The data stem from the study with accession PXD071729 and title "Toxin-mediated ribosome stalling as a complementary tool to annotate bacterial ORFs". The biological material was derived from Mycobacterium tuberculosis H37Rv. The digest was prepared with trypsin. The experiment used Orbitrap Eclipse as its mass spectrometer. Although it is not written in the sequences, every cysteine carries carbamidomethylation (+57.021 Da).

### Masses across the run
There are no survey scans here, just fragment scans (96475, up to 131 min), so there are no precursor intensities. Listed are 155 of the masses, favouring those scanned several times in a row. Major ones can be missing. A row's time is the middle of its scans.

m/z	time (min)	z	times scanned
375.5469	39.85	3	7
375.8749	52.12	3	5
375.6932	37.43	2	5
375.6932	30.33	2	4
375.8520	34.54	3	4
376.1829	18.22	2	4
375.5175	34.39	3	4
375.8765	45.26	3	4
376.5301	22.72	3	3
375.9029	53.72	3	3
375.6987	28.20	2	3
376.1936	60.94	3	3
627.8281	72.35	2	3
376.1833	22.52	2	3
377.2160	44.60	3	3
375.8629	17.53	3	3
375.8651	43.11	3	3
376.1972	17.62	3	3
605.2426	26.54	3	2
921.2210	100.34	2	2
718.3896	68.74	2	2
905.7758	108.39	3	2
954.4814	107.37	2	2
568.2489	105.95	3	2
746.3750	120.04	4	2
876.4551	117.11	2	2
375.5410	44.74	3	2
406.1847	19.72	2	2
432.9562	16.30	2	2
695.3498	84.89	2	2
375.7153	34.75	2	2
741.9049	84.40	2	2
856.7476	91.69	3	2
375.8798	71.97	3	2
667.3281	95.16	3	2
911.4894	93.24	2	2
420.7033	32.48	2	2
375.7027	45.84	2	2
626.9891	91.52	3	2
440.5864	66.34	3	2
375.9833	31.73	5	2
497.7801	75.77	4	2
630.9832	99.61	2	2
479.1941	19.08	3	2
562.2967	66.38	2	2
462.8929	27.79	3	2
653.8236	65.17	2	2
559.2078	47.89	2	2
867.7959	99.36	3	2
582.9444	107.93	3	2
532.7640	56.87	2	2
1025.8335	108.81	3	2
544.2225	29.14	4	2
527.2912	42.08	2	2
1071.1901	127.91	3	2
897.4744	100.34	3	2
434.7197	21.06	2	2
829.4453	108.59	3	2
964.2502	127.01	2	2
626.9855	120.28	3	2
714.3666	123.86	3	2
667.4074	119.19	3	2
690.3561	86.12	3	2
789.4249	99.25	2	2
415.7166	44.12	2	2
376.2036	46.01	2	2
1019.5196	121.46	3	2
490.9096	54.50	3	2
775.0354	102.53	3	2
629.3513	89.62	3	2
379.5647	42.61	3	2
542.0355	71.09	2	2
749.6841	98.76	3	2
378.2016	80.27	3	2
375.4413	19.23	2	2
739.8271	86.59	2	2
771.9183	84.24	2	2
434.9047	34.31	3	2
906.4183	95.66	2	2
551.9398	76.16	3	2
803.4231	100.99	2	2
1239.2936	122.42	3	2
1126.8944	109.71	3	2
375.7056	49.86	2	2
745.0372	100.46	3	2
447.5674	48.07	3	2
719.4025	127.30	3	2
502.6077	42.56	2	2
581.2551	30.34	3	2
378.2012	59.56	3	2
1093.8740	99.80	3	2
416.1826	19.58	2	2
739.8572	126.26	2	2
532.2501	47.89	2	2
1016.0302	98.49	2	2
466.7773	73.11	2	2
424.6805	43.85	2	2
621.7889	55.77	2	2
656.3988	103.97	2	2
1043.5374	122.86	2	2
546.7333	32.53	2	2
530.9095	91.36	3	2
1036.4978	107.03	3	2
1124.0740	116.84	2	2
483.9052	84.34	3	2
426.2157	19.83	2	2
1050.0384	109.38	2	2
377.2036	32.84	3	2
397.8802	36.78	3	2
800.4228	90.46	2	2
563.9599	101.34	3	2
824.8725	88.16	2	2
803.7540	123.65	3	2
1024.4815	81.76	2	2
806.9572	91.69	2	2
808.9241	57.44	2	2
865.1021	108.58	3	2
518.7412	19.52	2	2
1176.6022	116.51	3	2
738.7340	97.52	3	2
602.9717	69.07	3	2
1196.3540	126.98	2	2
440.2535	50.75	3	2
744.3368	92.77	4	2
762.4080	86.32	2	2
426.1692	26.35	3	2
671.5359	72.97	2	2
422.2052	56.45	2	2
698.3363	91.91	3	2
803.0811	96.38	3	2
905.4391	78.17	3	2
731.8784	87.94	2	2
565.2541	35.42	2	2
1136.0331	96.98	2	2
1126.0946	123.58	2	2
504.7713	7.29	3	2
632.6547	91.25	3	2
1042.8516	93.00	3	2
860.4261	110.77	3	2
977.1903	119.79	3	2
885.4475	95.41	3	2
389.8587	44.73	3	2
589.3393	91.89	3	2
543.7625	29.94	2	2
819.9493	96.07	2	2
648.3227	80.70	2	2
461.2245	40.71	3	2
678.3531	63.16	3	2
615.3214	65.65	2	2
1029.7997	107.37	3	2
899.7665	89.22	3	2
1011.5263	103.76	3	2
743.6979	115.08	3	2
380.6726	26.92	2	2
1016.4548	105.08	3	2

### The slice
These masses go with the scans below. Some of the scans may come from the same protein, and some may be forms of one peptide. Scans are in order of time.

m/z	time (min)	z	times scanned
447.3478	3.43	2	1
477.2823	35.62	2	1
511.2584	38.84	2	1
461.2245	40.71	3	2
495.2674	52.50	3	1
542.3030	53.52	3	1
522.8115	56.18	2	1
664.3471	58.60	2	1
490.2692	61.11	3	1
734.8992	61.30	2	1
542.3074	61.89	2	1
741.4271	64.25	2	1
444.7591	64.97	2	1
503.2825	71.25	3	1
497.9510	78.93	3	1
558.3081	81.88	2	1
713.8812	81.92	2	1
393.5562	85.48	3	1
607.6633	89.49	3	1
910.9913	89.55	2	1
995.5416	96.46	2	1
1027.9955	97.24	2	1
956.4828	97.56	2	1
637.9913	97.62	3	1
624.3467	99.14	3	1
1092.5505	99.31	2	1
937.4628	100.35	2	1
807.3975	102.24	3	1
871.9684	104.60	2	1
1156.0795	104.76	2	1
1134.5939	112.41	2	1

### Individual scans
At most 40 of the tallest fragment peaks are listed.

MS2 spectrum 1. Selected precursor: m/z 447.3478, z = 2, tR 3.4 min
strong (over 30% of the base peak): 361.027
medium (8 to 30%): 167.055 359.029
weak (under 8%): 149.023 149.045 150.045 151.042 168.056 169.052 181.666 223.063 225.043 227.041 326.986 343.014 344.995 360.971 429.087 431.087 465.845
Fragment assignments: no ion series assigned
Interpretation: no confident match

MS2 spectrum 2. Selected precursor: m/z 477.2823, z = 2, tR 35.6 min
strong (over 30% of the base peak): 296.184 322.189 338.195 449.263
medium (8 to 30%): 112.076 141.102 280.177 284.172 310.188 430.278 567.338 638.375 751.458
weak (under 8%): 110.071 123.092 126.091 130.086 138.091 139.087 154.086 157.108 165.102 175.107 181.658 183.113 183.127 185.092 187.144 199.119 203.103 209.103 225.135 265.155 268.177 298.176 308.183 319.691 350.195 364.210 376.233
Fragment assignments:
- y4, 430.278
- y5, 567.338
- y5++, 284.172
- y6, 638.375
- y6++, 319.691
- y7, 751.458
- y7++, 376.233
- b2, 203.103
- y1-H2O, 157.108
- b2-H2O, 185.092
- b3-H2O, 298.176
- a2, 175.107
- immonium H, 110.071
Interpretation: TTIAHAIAR
Posterior probability: 99%

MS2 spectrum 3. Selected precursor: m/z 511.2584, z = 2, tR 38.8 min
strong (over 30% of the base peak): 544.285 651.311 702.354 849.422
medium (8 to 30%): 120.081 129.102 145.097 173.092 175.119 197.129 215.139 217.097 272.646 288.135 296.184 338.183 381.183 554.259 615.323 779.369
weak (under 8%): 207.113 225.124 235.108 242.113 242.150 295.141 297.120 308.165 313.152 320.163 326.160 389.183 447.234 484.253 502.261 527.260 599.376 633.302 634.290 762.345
Fragment assignments:
- y1, 175.119
- y5, 447.234
- y6, 544.285
- y6++, 272.646
- y7, 615.323
- y7++, 308.165
- y8, 702.354
- y9, 849.422
- b2, 173.092
- b3, 320.163
- y6-NH3, 527.260
- b4-H2O, 389.183
- a2, 145.097
- internal FS-CO, 207.113
- internal FS-H2O, 217.097
- internal FS, 235.108
- internal SAPG, 313.152
- immonium F, 120.081
Interpretation: TAFSAPGGGTR
Posterior probability: 99%

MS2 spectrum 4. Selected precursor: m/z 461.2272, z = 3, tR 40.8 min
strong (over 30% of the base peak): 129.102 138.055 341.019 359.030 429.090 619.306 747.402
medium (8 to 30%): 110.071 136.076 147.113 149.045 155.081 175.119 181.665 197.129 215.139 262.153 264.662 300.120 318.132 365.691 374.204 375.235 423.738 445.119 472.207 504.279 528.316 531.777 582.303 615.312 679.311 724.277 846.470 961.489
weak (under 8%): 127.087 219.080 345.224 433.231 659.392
Fragment assignments:
- y1, 175.119
- y2, 262.153
- y3, 375.235
- y4, 504.279
- y5, 619.306
- y6, 747.402
- y6++, 374.204
- y7, 846.470
- y7++, 423.738
- y8, 961.489
- y9++, 531.777
- y10++, 582.303
- b2, 219.080
- y6-NH3++, 365.691
- b2-CH4SO, 155.081
- b5-CH4SO, 472.207
- internal TTD-H2O, 300.120
- internal TTD, 318.132
Interpretation: AM[Oxidation]TTDVKDELSR
Posterior probability: 99%

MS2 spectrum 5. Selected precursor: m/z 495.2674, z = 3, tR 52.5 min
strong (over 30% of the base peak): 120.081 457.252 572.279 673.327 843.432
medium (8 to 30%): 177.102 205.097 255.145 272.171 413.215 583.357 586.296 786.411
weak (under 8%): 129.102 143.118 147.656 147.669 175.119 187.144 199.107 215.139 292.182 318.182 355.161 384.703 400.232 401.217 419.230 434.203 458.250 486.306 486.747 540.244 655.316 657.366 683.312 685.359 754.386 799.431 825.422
Fragment assignments:
- y1, 175.119
- y2, 272.171
- y4, 486.306
- y5, 583.357
- y5++, 292.182
- y7, 799.431
- b6, 586.296
- b7, 685.359
- y2-NH3, 255.145
- b8-H2O, 754.386
- a7, 657.366
Interpretation: RATEAGVSEPTLPR
Posterior probability: 90%
Probable second peptide in the scan: FGLTDGQPR, 2+, precursor 495.75. Ions: b2 205.097, b3 318.182, y3 400.232, b4 419.230, y4 457.252, y5 572.279, y6 673.327, y7 786.411, y8 843.432

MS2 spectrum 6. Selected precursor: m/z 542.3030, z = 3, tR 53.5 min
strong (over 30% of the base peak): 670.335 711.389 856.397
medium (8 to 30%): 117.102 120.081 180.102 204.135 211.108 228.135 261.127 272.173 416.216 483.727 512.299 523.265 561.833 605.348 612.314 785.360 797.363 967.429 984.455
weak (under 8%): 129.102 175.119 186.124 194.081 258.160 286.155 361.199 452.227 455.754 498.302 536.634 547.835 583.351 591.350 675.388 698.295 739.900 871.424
Fragment assignments:
- y2, 204.135
- y4, 416.216
- b8++, 455.754
- b9++, 512.299
- b10++, 561.833
- b11++, 605.348
- b13++, 711.389
- b14++, 739.900
- y1-H2O, 129.102
- y2-H2O, 186.124
- precursor-NH3+++, 536.634
- immonium F, 120.081
Interpretation: RRPPGQAFLVSPDGK
Posterior probability: 90%
Probable second peptide in the scan: VQADFANYR, 2+, precursor 542.26. Ions: y1 175.119, b2 228.135, y3 452.227, y4 523.265, y5 670.335, y6 785.360, y7 856.397, y8 984.455

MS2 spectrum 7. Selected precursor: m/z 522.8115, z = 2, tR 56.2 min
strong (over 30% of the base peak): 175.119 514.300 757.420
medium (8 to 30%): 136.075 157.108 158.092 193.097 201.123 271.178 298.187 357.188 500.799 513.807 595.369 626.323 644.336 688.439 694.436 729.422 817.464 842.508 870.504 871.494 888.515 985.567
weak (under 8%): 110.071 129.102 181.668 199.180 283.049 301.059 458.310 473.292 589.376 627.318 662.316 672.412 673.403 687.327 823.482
Fragment assignments:
- y1, 175.119
- y6, 688.439
- y8, 888.515
- b3, 357.188
- b6, 644.336
- b7, 757.420
- b8, 870.504
- y1-H2O, 157.108
- y1-NH3, 158.092
- y2-NH3, 271.178
- y8-NH3, 871.494
- b6-H2O, 626.323
- a7, 729.422
- a8, 842.508
- precursor-H2O++, 513.807
- precursor-NH3++, 514.300
- internal VT, 201.123
Interpretation: RAEVTSLLR
Posterior probability: 99%

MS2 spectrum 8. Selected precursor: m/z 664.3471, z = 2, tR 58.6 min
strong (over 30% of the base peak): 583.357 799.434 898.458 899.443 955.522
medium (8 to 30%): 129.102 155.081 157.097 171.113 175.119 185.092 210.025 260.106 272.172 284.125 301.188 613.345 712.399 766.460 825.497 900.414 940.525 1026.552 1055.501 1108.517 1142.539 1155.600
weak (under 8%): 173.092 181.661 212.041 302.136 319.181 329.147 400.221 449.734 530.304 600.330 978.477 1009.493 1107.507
Compared with scan 5, the neutral mass is about 156.10 Da lighter. The peaks in common include that scan's y1, y2, y5 and y7.
Fragment assignments:
- y1, 175.119
- y2, 272.172
- y5, 583.357
- y6, 712.399
- y7, 799.434
- y7++, 400.221
- y9, 955.522
- y10, 1026.552
- y11, 1155.600
- b2, 173.092
- b3, 302.136
- b2-H2O, 155.081
- b3-H2O, 284.125
Interpretation: ATEAGVSEPTLPR
Posterior probability: 99%

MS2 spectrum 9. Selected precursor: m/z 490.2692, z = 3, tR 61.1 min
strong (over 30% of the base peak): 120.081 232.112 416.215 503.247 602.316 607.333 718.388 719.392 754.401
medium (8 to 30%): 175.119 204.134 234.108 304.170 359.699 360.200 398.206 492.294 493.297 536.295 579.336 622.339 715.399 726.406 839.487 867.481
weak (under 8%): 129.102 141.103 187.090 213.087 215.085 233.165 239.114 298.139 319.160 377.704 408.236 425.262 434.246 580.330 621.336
Against scan 6, this peptide measures about 156.10 Da lighter. Shared peaks include scan 6's y2 and y4. Shifted by that mass, divided by the ion's charge: that scan's b8++ to 377.704 (b7++ here), b9++ to 434.246 (b8++ here).
Fragment assignments:
- y2, 204.134
- y3, 319.160
- y4, 416.215
- y5, 503.247
- y6, 602.316
- y7, 715.399
- b4, 408.236
- b5, 536.295
- b6, 607.333
- b6++, 304.170
- b7, 754.401
- b7++, 377.704
- b8, 867.481
- b8++, 434.246
- y1-H2O, 129.102
- y4-H2O, 398.206
- a6, 579.336
- a7, 726.406
- a8, 839.487
- internal PD, 213.087
- immonium F, 120.081
Interpretation: RPPGQAFLVSPDGK
Posterior probability: 99%

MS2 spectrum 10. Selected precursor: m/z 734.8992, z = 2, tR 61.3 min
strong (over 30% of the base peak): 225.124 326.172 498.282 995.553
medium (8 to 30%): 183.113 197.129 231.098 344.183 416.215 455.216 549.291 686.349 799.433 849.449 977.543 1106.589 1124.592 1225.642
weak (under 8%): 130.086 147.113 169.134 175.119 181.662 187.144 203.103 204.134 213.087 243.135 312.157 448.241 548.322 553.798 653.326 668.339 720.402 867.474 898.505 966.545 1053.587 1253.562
Same neutral mass as scan 9, in a different charge state and at about the same time. Recurring here: scan 9's b8, y2 and y4.
Fragment assignments:
- y1, 147.113
- y2, 204.134
- y4, 416.215
- b8, 867.474
- b9, 966.545
- b10, 1053.587
- y1-NH3, 130.086
- b13-NH3++, 653.326
Interpretation: RPPGQAFLVSPDGK
Posterior probability: 90%

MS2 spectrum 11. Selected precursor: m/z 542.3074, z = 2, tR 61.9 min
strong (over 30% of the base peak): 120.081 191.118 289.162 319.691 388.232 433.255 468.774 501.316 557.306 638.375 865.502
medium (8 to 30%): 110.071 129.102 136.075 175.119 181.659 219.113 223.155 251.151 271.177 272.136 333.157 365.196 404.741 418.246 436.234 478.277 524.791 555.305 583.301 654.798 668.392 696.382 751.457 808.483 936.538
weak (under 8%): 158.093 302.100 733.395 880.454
Fragment assignments:
- y1, 175.119
- y3, 289.162
- y4, 388.232
- y5, 501.316
- y6, 638.375
- y6++, 319.691
- y7, 751.457
- y8, 808.483
- y8++, 404.741
- y9, 865.502
- y9++, 433.255
- y10, 936.538
- y10++, 468.774
- b2, 219.113
- b4, 333.157
- b6, 583.301
- b7, 696.382
- y1-NH3, 158.093
- y3-NH3, 272.136
- a2, 191.118
- a6, 555.305
- a7, 668.392
- internal LH-CO, 223.155
- internal LH, 251.151
- internal GGLH, 365.196
- immonium H, 110.071
- immonium F, 120.081
Interpretation: FAGGLHIVGGR
Posterior probability: 99%

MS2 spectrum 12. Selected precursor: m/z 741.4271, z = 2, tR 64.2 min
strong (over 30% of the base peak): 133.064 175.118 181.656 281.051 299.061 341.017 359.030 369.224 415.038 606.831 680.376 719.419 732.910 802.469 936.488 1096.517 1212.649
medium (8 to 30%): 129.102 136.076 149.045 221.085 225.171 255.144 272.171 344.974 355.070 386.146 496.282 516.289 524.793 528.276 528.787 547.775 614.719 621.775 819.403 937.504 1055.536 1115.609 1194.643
Fragment assignments:
- y1, 175.118
- y7, 802.469
- y10, 1115.609
- y11, 1212.649
- y11++, 606.831
- b6, 680.376
- b11, 1194.643
- b10-H2O++, 524.793
- precursor-NH3++, 732.910
Interpretation: RLPPTDLTTAQLR
Posterior probability: 90%

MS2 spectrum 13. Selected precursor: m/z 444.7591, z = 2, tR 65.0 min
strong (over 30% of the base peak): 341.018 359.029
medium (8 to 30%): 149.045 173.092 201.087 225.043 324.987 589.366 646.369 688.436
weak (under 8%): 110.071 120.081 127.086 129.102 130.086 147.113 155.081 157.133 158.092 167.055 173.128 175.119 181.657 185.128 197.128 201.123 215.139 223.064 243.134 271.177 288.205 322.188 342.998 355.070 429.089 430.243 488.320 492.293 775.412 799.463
Against scan 7, the neutral mass is about 156.10 Da lighter. Recurring here: that scan's y1 and y6. Shifted by that mass: that scan's b3 to 201.087 (b2 here).
Fragment assignments:
- y1, 175.119
- y2, 288.205
- y4, 488.320
- y5, 589.366
- y6, 688.436
- b2, 201.087
- y1-NH3, 158.092
- y2-NH3, 271.177
- y7-H2O, 799.463
- a2, 173.092
Interpretation: AEVTSLLR
Posterior probability: 90%

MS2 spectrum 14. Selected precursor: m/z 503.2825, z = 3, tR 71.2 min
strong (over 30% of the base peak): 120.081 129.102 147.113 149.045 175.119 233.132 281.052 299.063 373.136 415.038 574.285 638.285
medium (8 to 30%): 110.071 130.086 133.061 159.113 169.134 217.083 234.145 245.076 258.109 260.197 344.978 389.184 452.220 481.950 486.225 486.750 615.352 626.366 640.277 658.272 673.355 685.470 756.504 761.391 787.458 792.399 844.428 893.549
Fragment assignments:
- y1, 147.113
- y2, 260.197
- y6, 685.470
- y7, 756.504
- y8, 893.549
- y1-H2O, 129.102
- y1-NH3, 130.086
- y11-H2O++, 615.352
- a2, 233.132
- precursor-CH4SO+++, 481.950
- immonium H, 110.071
Interpretation: M[Oxidation]IEPQHAVNIVLK
Posterior probability: 90%
Probable second peptide in the scan: DEQIGDLVGEAM[Oxidation]SK, 3+, precursor 503.24. Ions: y2 234.145, b2 245.076, b3 373.136, y4 452.220, y6 638.285, b6 658.272

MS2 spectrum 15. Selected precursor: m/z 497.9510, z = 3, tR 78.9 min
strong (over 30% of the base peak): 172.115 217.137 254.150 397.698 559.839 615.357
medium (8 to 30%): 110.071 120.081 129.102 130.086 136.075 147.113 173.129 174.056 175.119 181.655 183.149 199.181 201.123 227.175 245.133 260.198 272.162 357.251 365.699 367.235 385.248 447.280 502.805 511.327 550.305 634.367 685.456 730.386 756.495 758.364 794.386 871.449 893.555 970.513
Against scan 14, this peptide measures about 15.99 Da lighter. The peaks in common include scan 14's y1, y2, y6, y7 and y8.
Fragment assignments:
- y1, 147.113
- y2, 260.198
- y6, 685.456
- y7, 756.495
- y8, 893.555
- y8++, 447.280
- y10++, 559.839
- b2, 245.133
- y1-H2O, 129.102
- y1-NH3, 130.086
- y9-NH3++, 502.805
- y11-H2O++, 615.357
- a2, 217.137
- immonium H, 110.071
Interpretation: MIEPQHAVNIVLK
Posterior probability: 99%

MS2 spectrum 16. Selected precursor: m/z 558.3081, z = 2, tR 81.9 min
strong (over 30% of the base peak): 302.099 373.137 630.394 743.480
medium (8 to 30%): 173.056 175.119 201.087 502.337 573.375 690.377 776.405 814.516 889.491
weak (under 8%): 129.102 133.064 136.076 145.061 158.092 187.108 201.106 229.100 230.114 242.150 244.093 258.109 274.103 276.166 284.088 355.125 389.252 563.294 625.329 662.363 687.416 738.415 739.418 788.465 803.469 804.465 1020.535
Fragment assignments:
- y1, 175.119
- y2, 276.166
- y3, 389.252
- y4, 502.337
- y5, 573.375
- y6, 630.394
- y7, 743.480
- y8, 814.516
- b2, 173.056
- b3, 302.099
- b4, 373.137
- y1-NH3, 158.092
- b3-H2O, 284.088
- b4-H2O, 355.125
- a2, 145.061
- a3, 274.103
- internal EA, 201.087
- internal AIG, 242.150
- internal GEA, 258.109
Interpretation: DGEAIGALLTR
Posterior probability: 99%
Probable second peptide in the scan: DVKPANIMISATNAVK, 3+, precursor 557.98. Ions: b6 625.329, y7 690.377, b7 738.415, y8 803.469

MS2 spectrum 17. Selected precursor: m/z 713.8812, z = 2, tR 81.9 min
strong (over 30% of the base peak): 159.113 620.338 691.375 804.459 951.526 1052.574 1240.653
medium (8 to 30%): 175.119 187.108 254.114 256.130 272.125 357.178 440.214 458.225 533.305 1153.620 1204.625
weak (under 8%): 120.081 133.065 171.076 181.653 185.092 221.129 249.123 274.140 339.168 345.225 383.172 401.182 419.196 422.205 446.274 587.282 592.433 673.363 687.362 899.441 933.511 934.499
Fragment assignments:
- y1, 175.119
- y3, 345.225
- y4, 446.274
- y5, 533.305
- y6, 620.338
- y7, 691.375
- y8, 804.459
- y9, 951.526
- y10, 1052.574
- y11, 1153.620
- y12, 1240.653
- b2, 187.108
- b3, 274.140
- y7-H2O, 673.363
- y9-H2O, 933.511
- y9-NH3, 934.499
- b3-H2O, 256.130
- b4-H2O, 357.178
- b5-H2O, 458.225
- a2, 159.113
- internal TF-CO, 221.129
- internal TF, 249.123
- immonium F, 120.081
Interpretation: SVSTTFLASSTGLR
Posterior probability: 99%

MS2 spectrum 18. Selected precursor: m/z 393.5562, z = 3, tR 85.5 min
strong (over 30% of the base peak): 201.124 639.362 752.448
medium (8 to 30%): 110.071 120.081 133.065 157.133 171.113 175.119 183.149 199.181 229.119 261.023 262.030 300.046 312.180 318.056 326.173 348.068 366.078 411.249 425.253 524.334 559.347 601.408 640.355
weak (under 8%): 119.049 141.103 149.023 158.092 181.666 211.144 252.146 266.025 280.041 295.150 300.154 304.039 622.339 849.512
Fragment assignments:
- y1, 175.119
- y2, 312.180
- y3, 411.249
- y4, 524.334
- y5, 639.362
- y6, 752.448
- y7++, 425.253
- b2, 229.119
- y1-NH3, 158.092
- y2-NH3, 295.150
- y5-NH3, 622.339
- a2, 201.124
- internal PL-CO, 183.149
- internal PL, 211.144
- internal PLD, 326.173
- immonium H, 110.071
Interpretation: DLTPLDLVHR
Posterior probability: 99%

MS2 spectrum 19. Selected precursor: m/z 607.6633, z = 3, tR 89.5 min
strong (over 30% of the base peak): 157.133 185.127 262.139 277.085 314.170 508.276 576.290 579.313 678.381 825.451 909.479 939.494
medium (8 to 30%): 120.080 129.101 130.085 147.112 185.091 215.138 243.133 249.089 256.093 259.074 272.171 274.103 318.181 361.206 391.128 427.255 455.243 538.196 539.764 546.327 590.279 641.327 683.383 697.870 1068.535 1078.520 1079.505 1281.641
Fragment assignments:
- y1, 147.112
- y6, 546.327
- y7, 683.383
- y9, 909.479
- y9++, 455.243
- y13, 1281.641
- y13++, 641.327
- y14++, 697.870
- b2, 185.127
- b3, 314.170
- b4, 427.255
- y1-H2O, 129.101
- y1-NH3, 130.085
- a2, 157.133
- internal GDT-H2O, 256.093
- internal GDT, 274.103
Interpretation: ALEILGDTVPEHLASAGK
Posterior probability: 90%

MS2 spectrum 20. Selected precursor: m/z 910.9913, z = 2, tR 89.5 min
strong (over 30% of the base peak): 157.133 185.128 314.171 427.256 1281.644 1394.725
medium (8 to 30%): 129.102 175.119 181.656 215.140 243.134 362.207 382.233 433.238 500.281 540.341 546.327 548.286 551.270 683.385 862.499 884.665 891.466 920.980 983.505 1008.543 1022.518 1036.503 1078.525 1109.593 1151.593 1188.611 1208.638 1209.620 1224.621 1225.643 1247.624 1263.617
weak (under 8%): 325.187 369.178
The same neutral mass as scan 19, in a different charge state and at about the same time. Recurring here: scan 19's b2, b3, b4, y6, y7 and y13.
Fragment assignments:
- y4, 362.207
- y5, 433.238
- y6, 546.327
- y7, 683.385
- y10, 1008.543
- y11, 1109.593
- y12, 1224.621
- y13, 1281.644
- y14, 1394.725
- b2, 185.128
- b3, 314.171
- b4, 427.256
- b5, 540.341
- y1-H2O, 129.102
- y9-H2O, 891.466
- y13-H2O, 1263.617
- a2, 157.133
- internal LE-CO, 215.140
- internal LE, 243.134
- internal PEHLA, 548.286
Interpretation: ALEILGDTVPEHLASAGK
Posterior probability: 99%

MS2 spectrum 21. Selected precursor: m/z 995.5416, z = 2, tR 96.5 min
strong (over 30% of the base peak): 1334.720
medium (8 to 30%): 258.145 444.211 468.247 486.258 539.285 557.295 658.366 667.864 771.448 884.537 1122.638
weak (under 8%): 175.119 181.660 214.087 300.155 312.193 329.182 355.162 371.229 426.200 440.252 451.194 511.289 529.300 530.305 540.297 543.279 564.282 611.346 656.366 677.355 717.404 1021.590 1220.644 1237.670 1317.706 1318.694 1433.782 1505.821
Fragment assignments:
- y1, 175.119
- y5, 530.305
- y7, 658.366
- y8, 771.448
- y9, 884.537
- y10, 1021.590
- y11, 1122.638
- y12, 1237.670
- y13, 1334.720
- y13++, 667.864
- y14, 1433.782
- y14++, 717.404
- b3, 258.145
- b4, 371.229
- b5, 486.258
- b6, 557.295
- b7, 656.366
- y12-NH3, 1220.644
- y13-NH3, 1317.706
- b5-H2O, 468.247
- b6-H2O, 539.285
- a6, 529.300
- internal LDA, 300.155
- internal PDTH, 451.194
- internal PDTHL, 564.282
Interpretation: SGLLDAVPDTHLLGAGAINR
Posterior probability: 99%

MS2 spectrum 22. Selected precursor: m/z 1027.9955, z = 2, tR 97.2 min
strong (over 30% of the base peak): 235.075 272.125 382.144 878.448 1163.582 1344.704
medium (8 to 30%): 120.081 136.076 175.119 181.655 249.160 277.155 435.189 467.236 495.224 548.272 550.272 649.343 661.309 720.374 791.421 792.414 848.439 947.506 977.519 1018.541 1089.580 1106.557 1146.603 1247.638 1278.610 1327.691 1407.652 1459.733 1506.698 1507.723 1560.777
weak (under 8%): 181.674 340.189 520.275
Fragment assignments:
- y1, 175.119
- y4, 550.272
- y5, 649.343
- y6, 720.374
- y7, 791.421
- y8, 878.448
- y9, 977.519
- y10, 1106.557
- y11, 1163.582
- y12, 1278.610
- y13, 1407.652
- b3, 272.125
- b4, 435.189
- b5, 548.272
- a5, 520.275
- internal YL-CO, 249.160
- internal YL, 277.155
- immonium F, 120.081
- immonium Y, 136.076
Interpretation: DGVYLVEDGEVSAAVNNFR selected as M+1
Posterior probability: 99%

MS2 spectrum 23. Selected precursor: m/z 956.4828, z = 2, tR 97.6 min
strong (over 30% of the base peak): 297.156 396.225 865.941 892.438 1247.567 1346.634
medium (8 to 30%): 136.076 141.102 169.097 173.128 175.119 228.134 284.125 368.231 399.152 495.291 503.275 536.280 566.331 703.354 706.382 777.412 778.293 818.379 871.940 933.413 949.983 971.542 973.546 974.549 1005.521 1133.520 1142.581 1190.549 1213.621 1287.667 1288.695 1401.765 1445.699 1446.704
Fragment assignments:
- y1, 175.119
- y4, 503.275
- y6, 703.354
- y7, 818.379
- y8, 933.413
- y10, 1133.520
- y11, 1190.549
- y12, 1247.567
- y13, 1346.634
- y14, 1445.699
- b6, 566.331
- internal PAQ, 297.156
- internal PAQV, 396.225
- internal PAQVV, 495.291
- y14 isotope, 1446.704
Interpretation: GLPAQVVGGSIDDAEAAWR
Posterior probability: 99%

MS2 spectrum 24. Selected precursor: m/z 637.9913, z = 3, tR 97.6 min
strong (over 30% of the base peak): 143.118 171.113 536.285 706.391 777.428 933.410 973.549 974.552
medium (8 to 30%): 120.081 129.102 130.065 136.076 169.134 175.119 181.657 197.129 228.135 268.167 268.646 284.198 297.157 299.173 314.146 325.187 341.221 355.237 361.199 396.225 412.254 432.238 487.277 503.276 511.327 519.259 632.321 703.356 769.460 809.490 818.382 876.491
The same neutral mass as scan 23, at another charge and at about the same time. The peaks in common include scan 23's y1, y4, y6, y7 and y8.
Fragment assignments:
- y1, 175.119
- y2, 361.199
- y3, 432.238
- y4, 503.276
- y5, 632.321
- y6, 703.356
- y7, 818.382
- y8, 933.410
- b2, 171.113
- b3, 268.167
- a2, 143.118
- internal PAQ, 297.157
- internal AQV, 299.173
- internal PAQV, 396.225
Interpretation: GLPAQVVGGSIDDAEAAWR
Posterior probability: 99%
Probable second peptide in the scan: AVLAGVLNAQPVAGIPTYR, 3+, precursor 637.37. Ions: b3 284.198, b4 355.237, b5 412.254, b6 511.327, y4 536.285, y6 706.391, y7 777.428, b9 809.490, y9 973.549

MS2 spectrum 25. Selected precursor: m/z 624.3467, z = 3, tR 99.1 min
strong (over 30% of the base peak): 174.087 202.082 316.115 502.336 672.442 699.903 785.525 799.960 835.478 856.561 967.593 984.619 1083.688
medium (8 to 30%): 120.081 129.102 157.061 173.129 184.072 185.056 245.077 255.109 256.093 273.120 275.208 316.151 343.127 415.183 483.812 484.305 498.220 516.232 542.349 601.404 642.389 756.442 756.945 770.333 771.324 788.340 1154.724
Fragment assignments:
- y2, 275.208
- y4, 502.336
- y5, 601.404
- y6, 672.442
- y7, 785.525
- y8, 856.561
- y9, 984.619
- y10, 1083.688
- y10++, 542.349
- y11, 1154.724
- y12++, 642.389
- y13++, 699.903
- y14++, 756.442
- y15++, 799.960
- y16++, 835.478
- b2, 202.082
- b3, 273.120
- b8, 788.340
- y1-H2O, 129.102
- y9-NH3, 967.593
- y9-NH3++, 484.305
- b2-H2O, 184.072
- b2-NH3, 185.056
- b3-H2O, 255.109
- b3-NH3, 256.093
- b4-NH3, 343.127
- b8-H2O, 770.333
- b8-NH3, 771.324
- a2, 174.087
- internal DE, 245.077
- internal DEA, 316.115
- internal SLD, 316.151
- internal DEAV, 415.183
- y14++ isotope, 756.945
Interpretation: NSASLDEAVQALAVNLKK
Posterior probability: 99%

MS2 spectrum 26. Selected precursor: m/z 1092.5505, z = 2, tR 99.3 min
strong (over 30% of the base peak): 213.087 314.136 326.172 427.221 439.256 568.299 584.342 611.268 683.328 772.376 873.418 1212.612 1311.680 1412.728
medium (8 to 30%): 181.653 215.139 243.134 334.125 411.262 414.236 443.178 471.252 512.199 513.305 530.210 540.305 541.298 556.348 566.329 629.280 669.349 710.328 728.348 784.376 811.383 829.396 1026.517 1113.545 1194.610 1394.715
Fragment assignments:
- y3, 334.125
- y7, 772.376
- y8, 873.418
- b4, 414.236
- b5, 471.252
- b6, 584.342
- b10, 1026.517
- b11, 1113.545
- b12, 1212.612
- b13, 1311.680
- b14, 1412.728
- b6-H2O, 566.329
- b12-H2O, 1194.610
- b14-H2O, 1394.715
- a6, 556.348
- internal PDT, 314.136
- internal IPD, 326.172
- internal IPDT, 427.221
- internal PDLL, 439.256
- internal PDTE, 443.178
- internal PDTES, 530.210
- internal PDLLE, 568.299
- internal PDTESV, 629.280
- internal PDLLED, 683.328
Interpretation: AKVDGIPDTESVVTPDLLEDA
Posterior probability: 90%

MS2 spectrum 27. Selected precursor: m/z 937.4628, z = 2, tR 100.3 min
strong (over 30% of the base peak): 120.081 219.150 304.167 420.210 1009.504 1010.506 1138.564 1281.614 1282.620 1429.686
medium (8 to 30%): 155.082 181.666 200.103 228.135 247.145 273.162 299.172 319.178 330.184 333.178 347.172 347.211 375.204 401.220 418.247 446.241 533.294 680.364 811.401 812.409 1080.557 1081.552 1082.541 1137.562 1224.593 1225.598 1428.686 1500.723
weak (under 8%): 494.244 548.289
Fragment assignments:
- y3, 333.178
- y4, 420.210
- y5, 533.294
- y6, 680.364
- y7, 811.401
- y9, 1009.504
- y11, 1137.562
- y12, 1224.593
- y13, 1281.614
- y14, 1428.686
- b2, 247.145
- b3, 304.167
- b4, 375.204
- b5, 446.241
- a2, 219.150
- a4, 347.211
- a5, 418.247
- internal GAA, 200.103
- internal VGA, 228.135
- internal VGAA, 299.172
- internal GAAF, 347.172
- immonium F, 120.081
Interpretation: FVGAAFGSGAPTMFLSGEK
Posterior probability: 99%

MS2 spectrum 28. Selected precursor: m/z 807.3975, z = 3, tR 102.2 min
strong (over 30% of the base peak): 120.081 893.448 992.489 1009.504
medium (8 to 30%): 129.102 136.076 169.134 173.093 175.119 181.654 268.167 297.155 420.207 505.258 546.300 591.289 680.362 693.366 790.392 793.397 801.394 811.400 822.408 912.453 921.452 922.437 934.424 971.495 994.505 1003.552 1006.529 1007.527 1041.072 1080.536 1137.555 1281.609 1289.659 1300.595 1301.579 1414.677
Against scan 27, the neutral mass is about 546.26 Da heavier. The peaks in common include scan 27's y4, y6, y7, y9, y11 and y13. Shifted by that mass: that scan's b2 to 793.397 (b7 here), b4 to 921.452 (b9 here), b5 to 992.489 (b10 here).
Fragment assignments:
- y4, 420.207
- y6, 680.362
- y7, 811.400
- y8, 912.453
- y9, 1009.504
- y9++, 505.258
- y10, 1080.536
- y11, 1137.555
- y13, 1281.609
- b2, 173.093
- b7, 793.397
- b9, 921.452
- b10, 992.489
- y1-H2O, 129.102
- precursor-H2O+++, 801.394
- immonium F, 120.081
Interpretation: ATMDKFVGAAFGSGAPTMFLSGEK
Posterior probability: 90%

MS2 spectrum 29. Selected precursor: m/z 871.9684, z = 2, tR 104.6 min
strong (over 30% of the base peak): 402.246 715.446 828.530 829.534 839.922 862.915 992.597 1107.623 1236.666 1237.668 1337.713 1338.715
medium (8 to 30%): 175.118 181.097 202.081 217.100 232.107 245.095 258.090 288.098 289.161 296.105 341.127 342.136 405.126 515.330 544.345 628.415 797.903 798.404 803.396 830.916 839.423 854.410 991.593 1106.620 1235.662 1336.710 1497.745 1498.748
Fragment assignments:
- y5, 544.345
- b2, 202.081
- b4-H2O, 342.136
Interpretation: NSASLDEAVQALAVNLK
Posterior probability: 60%
Alternative assignments: MGGRIDQVEQILLNR selected as M+1 (10%)
Different peptides fit this precursor.

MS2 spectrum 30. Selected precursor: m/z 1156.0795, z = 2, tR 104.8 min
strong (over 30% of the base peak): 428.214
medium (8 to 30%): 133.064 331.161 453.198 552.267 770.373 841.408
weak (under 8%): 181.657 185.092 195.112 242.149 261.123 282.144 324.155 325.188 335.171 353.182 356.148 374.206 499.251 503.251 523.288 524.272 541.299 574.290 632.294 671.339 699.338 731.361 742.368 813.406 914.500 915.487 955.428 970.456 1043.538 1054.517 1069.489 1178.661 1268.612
Fragment assignments:
- y4, 331.161
- y5, 428.214
- y6, 499.251
- y13, 1268.612
- b5, 541.299
- b8, 914.500
- b9, 1043.538
- b5-H2O, 523.288
- b5-NH3, 524.272
- internal PS, 185.092
- internal PP, 195.112
- internal IQ, 242.149
- internal PY, 261.123
- internal PPS, 282.144
- internal EPP, 324.155
- internal APPS, 353.182
- internal PEE, 356.148
- internal PYI, 374.206
- internal EPPE, 453.198
- internal PYIE, 503.251
- internal PPEEV, 552.267
- internal PPEEVF, 699.338
Interpretation: EVIQAPYIEPPEEVFAAPPSAG
Posterior probability: 90%

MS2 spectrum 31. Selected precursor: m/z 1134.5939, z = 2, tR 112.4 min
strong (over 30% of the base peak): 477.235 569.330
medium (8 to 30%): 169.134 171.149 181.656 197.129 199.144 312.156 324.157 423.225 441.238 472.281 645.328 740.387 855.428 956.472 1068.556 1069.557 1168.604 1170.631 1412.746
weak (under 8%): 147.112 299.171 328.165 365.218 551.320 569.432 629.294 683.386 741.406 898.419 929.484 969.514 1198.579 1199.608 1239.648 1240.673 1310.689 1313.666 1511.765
Fragment assignments: no ion series assigned
Interpretation: no reliable match

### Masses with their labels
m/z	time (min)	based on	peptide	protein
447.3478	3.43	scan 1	unassigned	-
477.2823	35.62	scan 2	TTIAHAIAR	eccCb1
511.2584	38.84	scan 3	TAFSAPGGGTR	Conserved protein (P71898)
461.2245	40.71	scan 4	AM[Oxidation]TTDVKDELSR	whiA
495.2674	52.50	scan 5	RATEAGVSEPTLPR	Conserved protein (P71898)
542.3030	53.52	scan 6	RRPPGQAFLVSPDGK	eccCb1
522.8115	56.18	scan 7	RAEVTSLLR	whiA
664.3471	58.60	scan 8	ATEAGVSEPTLPR	Conserved protein (P71898)
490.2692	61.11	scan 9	RPPGQAFLVSPDGK	eccCb1
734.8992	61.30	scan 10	RPPGQAFLVSPDGK	eccCb1
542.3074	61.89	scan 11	FAGGLHIVGGR	whiA
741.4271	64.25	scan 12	RLPPTDLTTAQLR	eccCb1
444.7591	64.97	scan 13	AEVTSLLR	whiA
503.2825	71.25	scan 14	M[Oxidation]IEPQHAVNIVLK	Conserved protein (P71898)
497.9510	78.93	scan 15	MIEPQHAVNIVLK	Conserved protein (P71898)
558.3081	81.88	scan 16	DGEAIGALLTR	whiA
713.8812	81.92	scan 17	SVSTTFLASSTGLR	Conserved protein (P71898)
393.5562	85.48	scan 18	DLTPLDLVHR	Rv0196
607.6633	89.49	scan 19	ALEILGDTVPEHLASAGK	whiA
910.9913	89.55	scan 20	ALEILGDTVPEHLASAGK	whiA
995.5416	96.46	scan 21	SGLLDAVPDTHLLGAGAINR	eccCb1
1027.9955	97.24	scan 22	DGVYLVEDGEVSAAVNNFR selected as M+1	Conserved protein (P71898)
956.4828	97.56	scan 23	GLPAQVVGGSIDDAEAAWR	whiA
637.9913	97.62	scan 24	GLPAQVVGGSIDDAEAAWR	whiA
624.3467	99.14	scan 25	NSASLDEAVQALAVNLKK	eccCb1
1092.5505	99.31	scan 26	AKVDGIPDTESVVTPDLLEDA	whiA
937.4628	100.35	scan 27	FVGAAFGSGAPTMFLSGEK	eccCb1
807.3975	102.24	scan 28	ATMDKFVGAAFGSGAPTMFLSGEK	eccCb1
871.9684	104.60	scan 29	NSASLDEAVQALAVNLK (uncertain)	eccCb1, if the peptide is right
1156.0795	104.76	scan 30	EVIQAPYIEPPEEVFAAPPSAG	eccCb1
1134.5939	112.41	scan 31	unassigned	-

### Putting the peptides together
- Scans 2, 6, 9, 10, 12, 21, 25, 27, 28 and 30: 9 peptides of ESX-1 secretion system protein EccCb1 (eccCb1, P9WNB1). These scans cover residues 383-391, 411-461, 520-543 and 555-591 of its 591 residues. Scan 29 may belong here too.
- Scans 3, 5, 8, 14, 15, 17 and 22: 6 peptides of Conserved protein (Rv2314c, P71898). These scans cover residues 1-13, 150-163, 253-263, 387-405 and 416-429 of its 457 residues.
- Scans 4, 7, 11, 13, 16, 19, 20, 23, 24 and 26: 8 peptides of Probable cell division protein WhiA (whiA, P9WF45). These scans cover residues 2-13, 23-42, 113-131, 188-198, 249-266 and 307-327 of its 327 residues.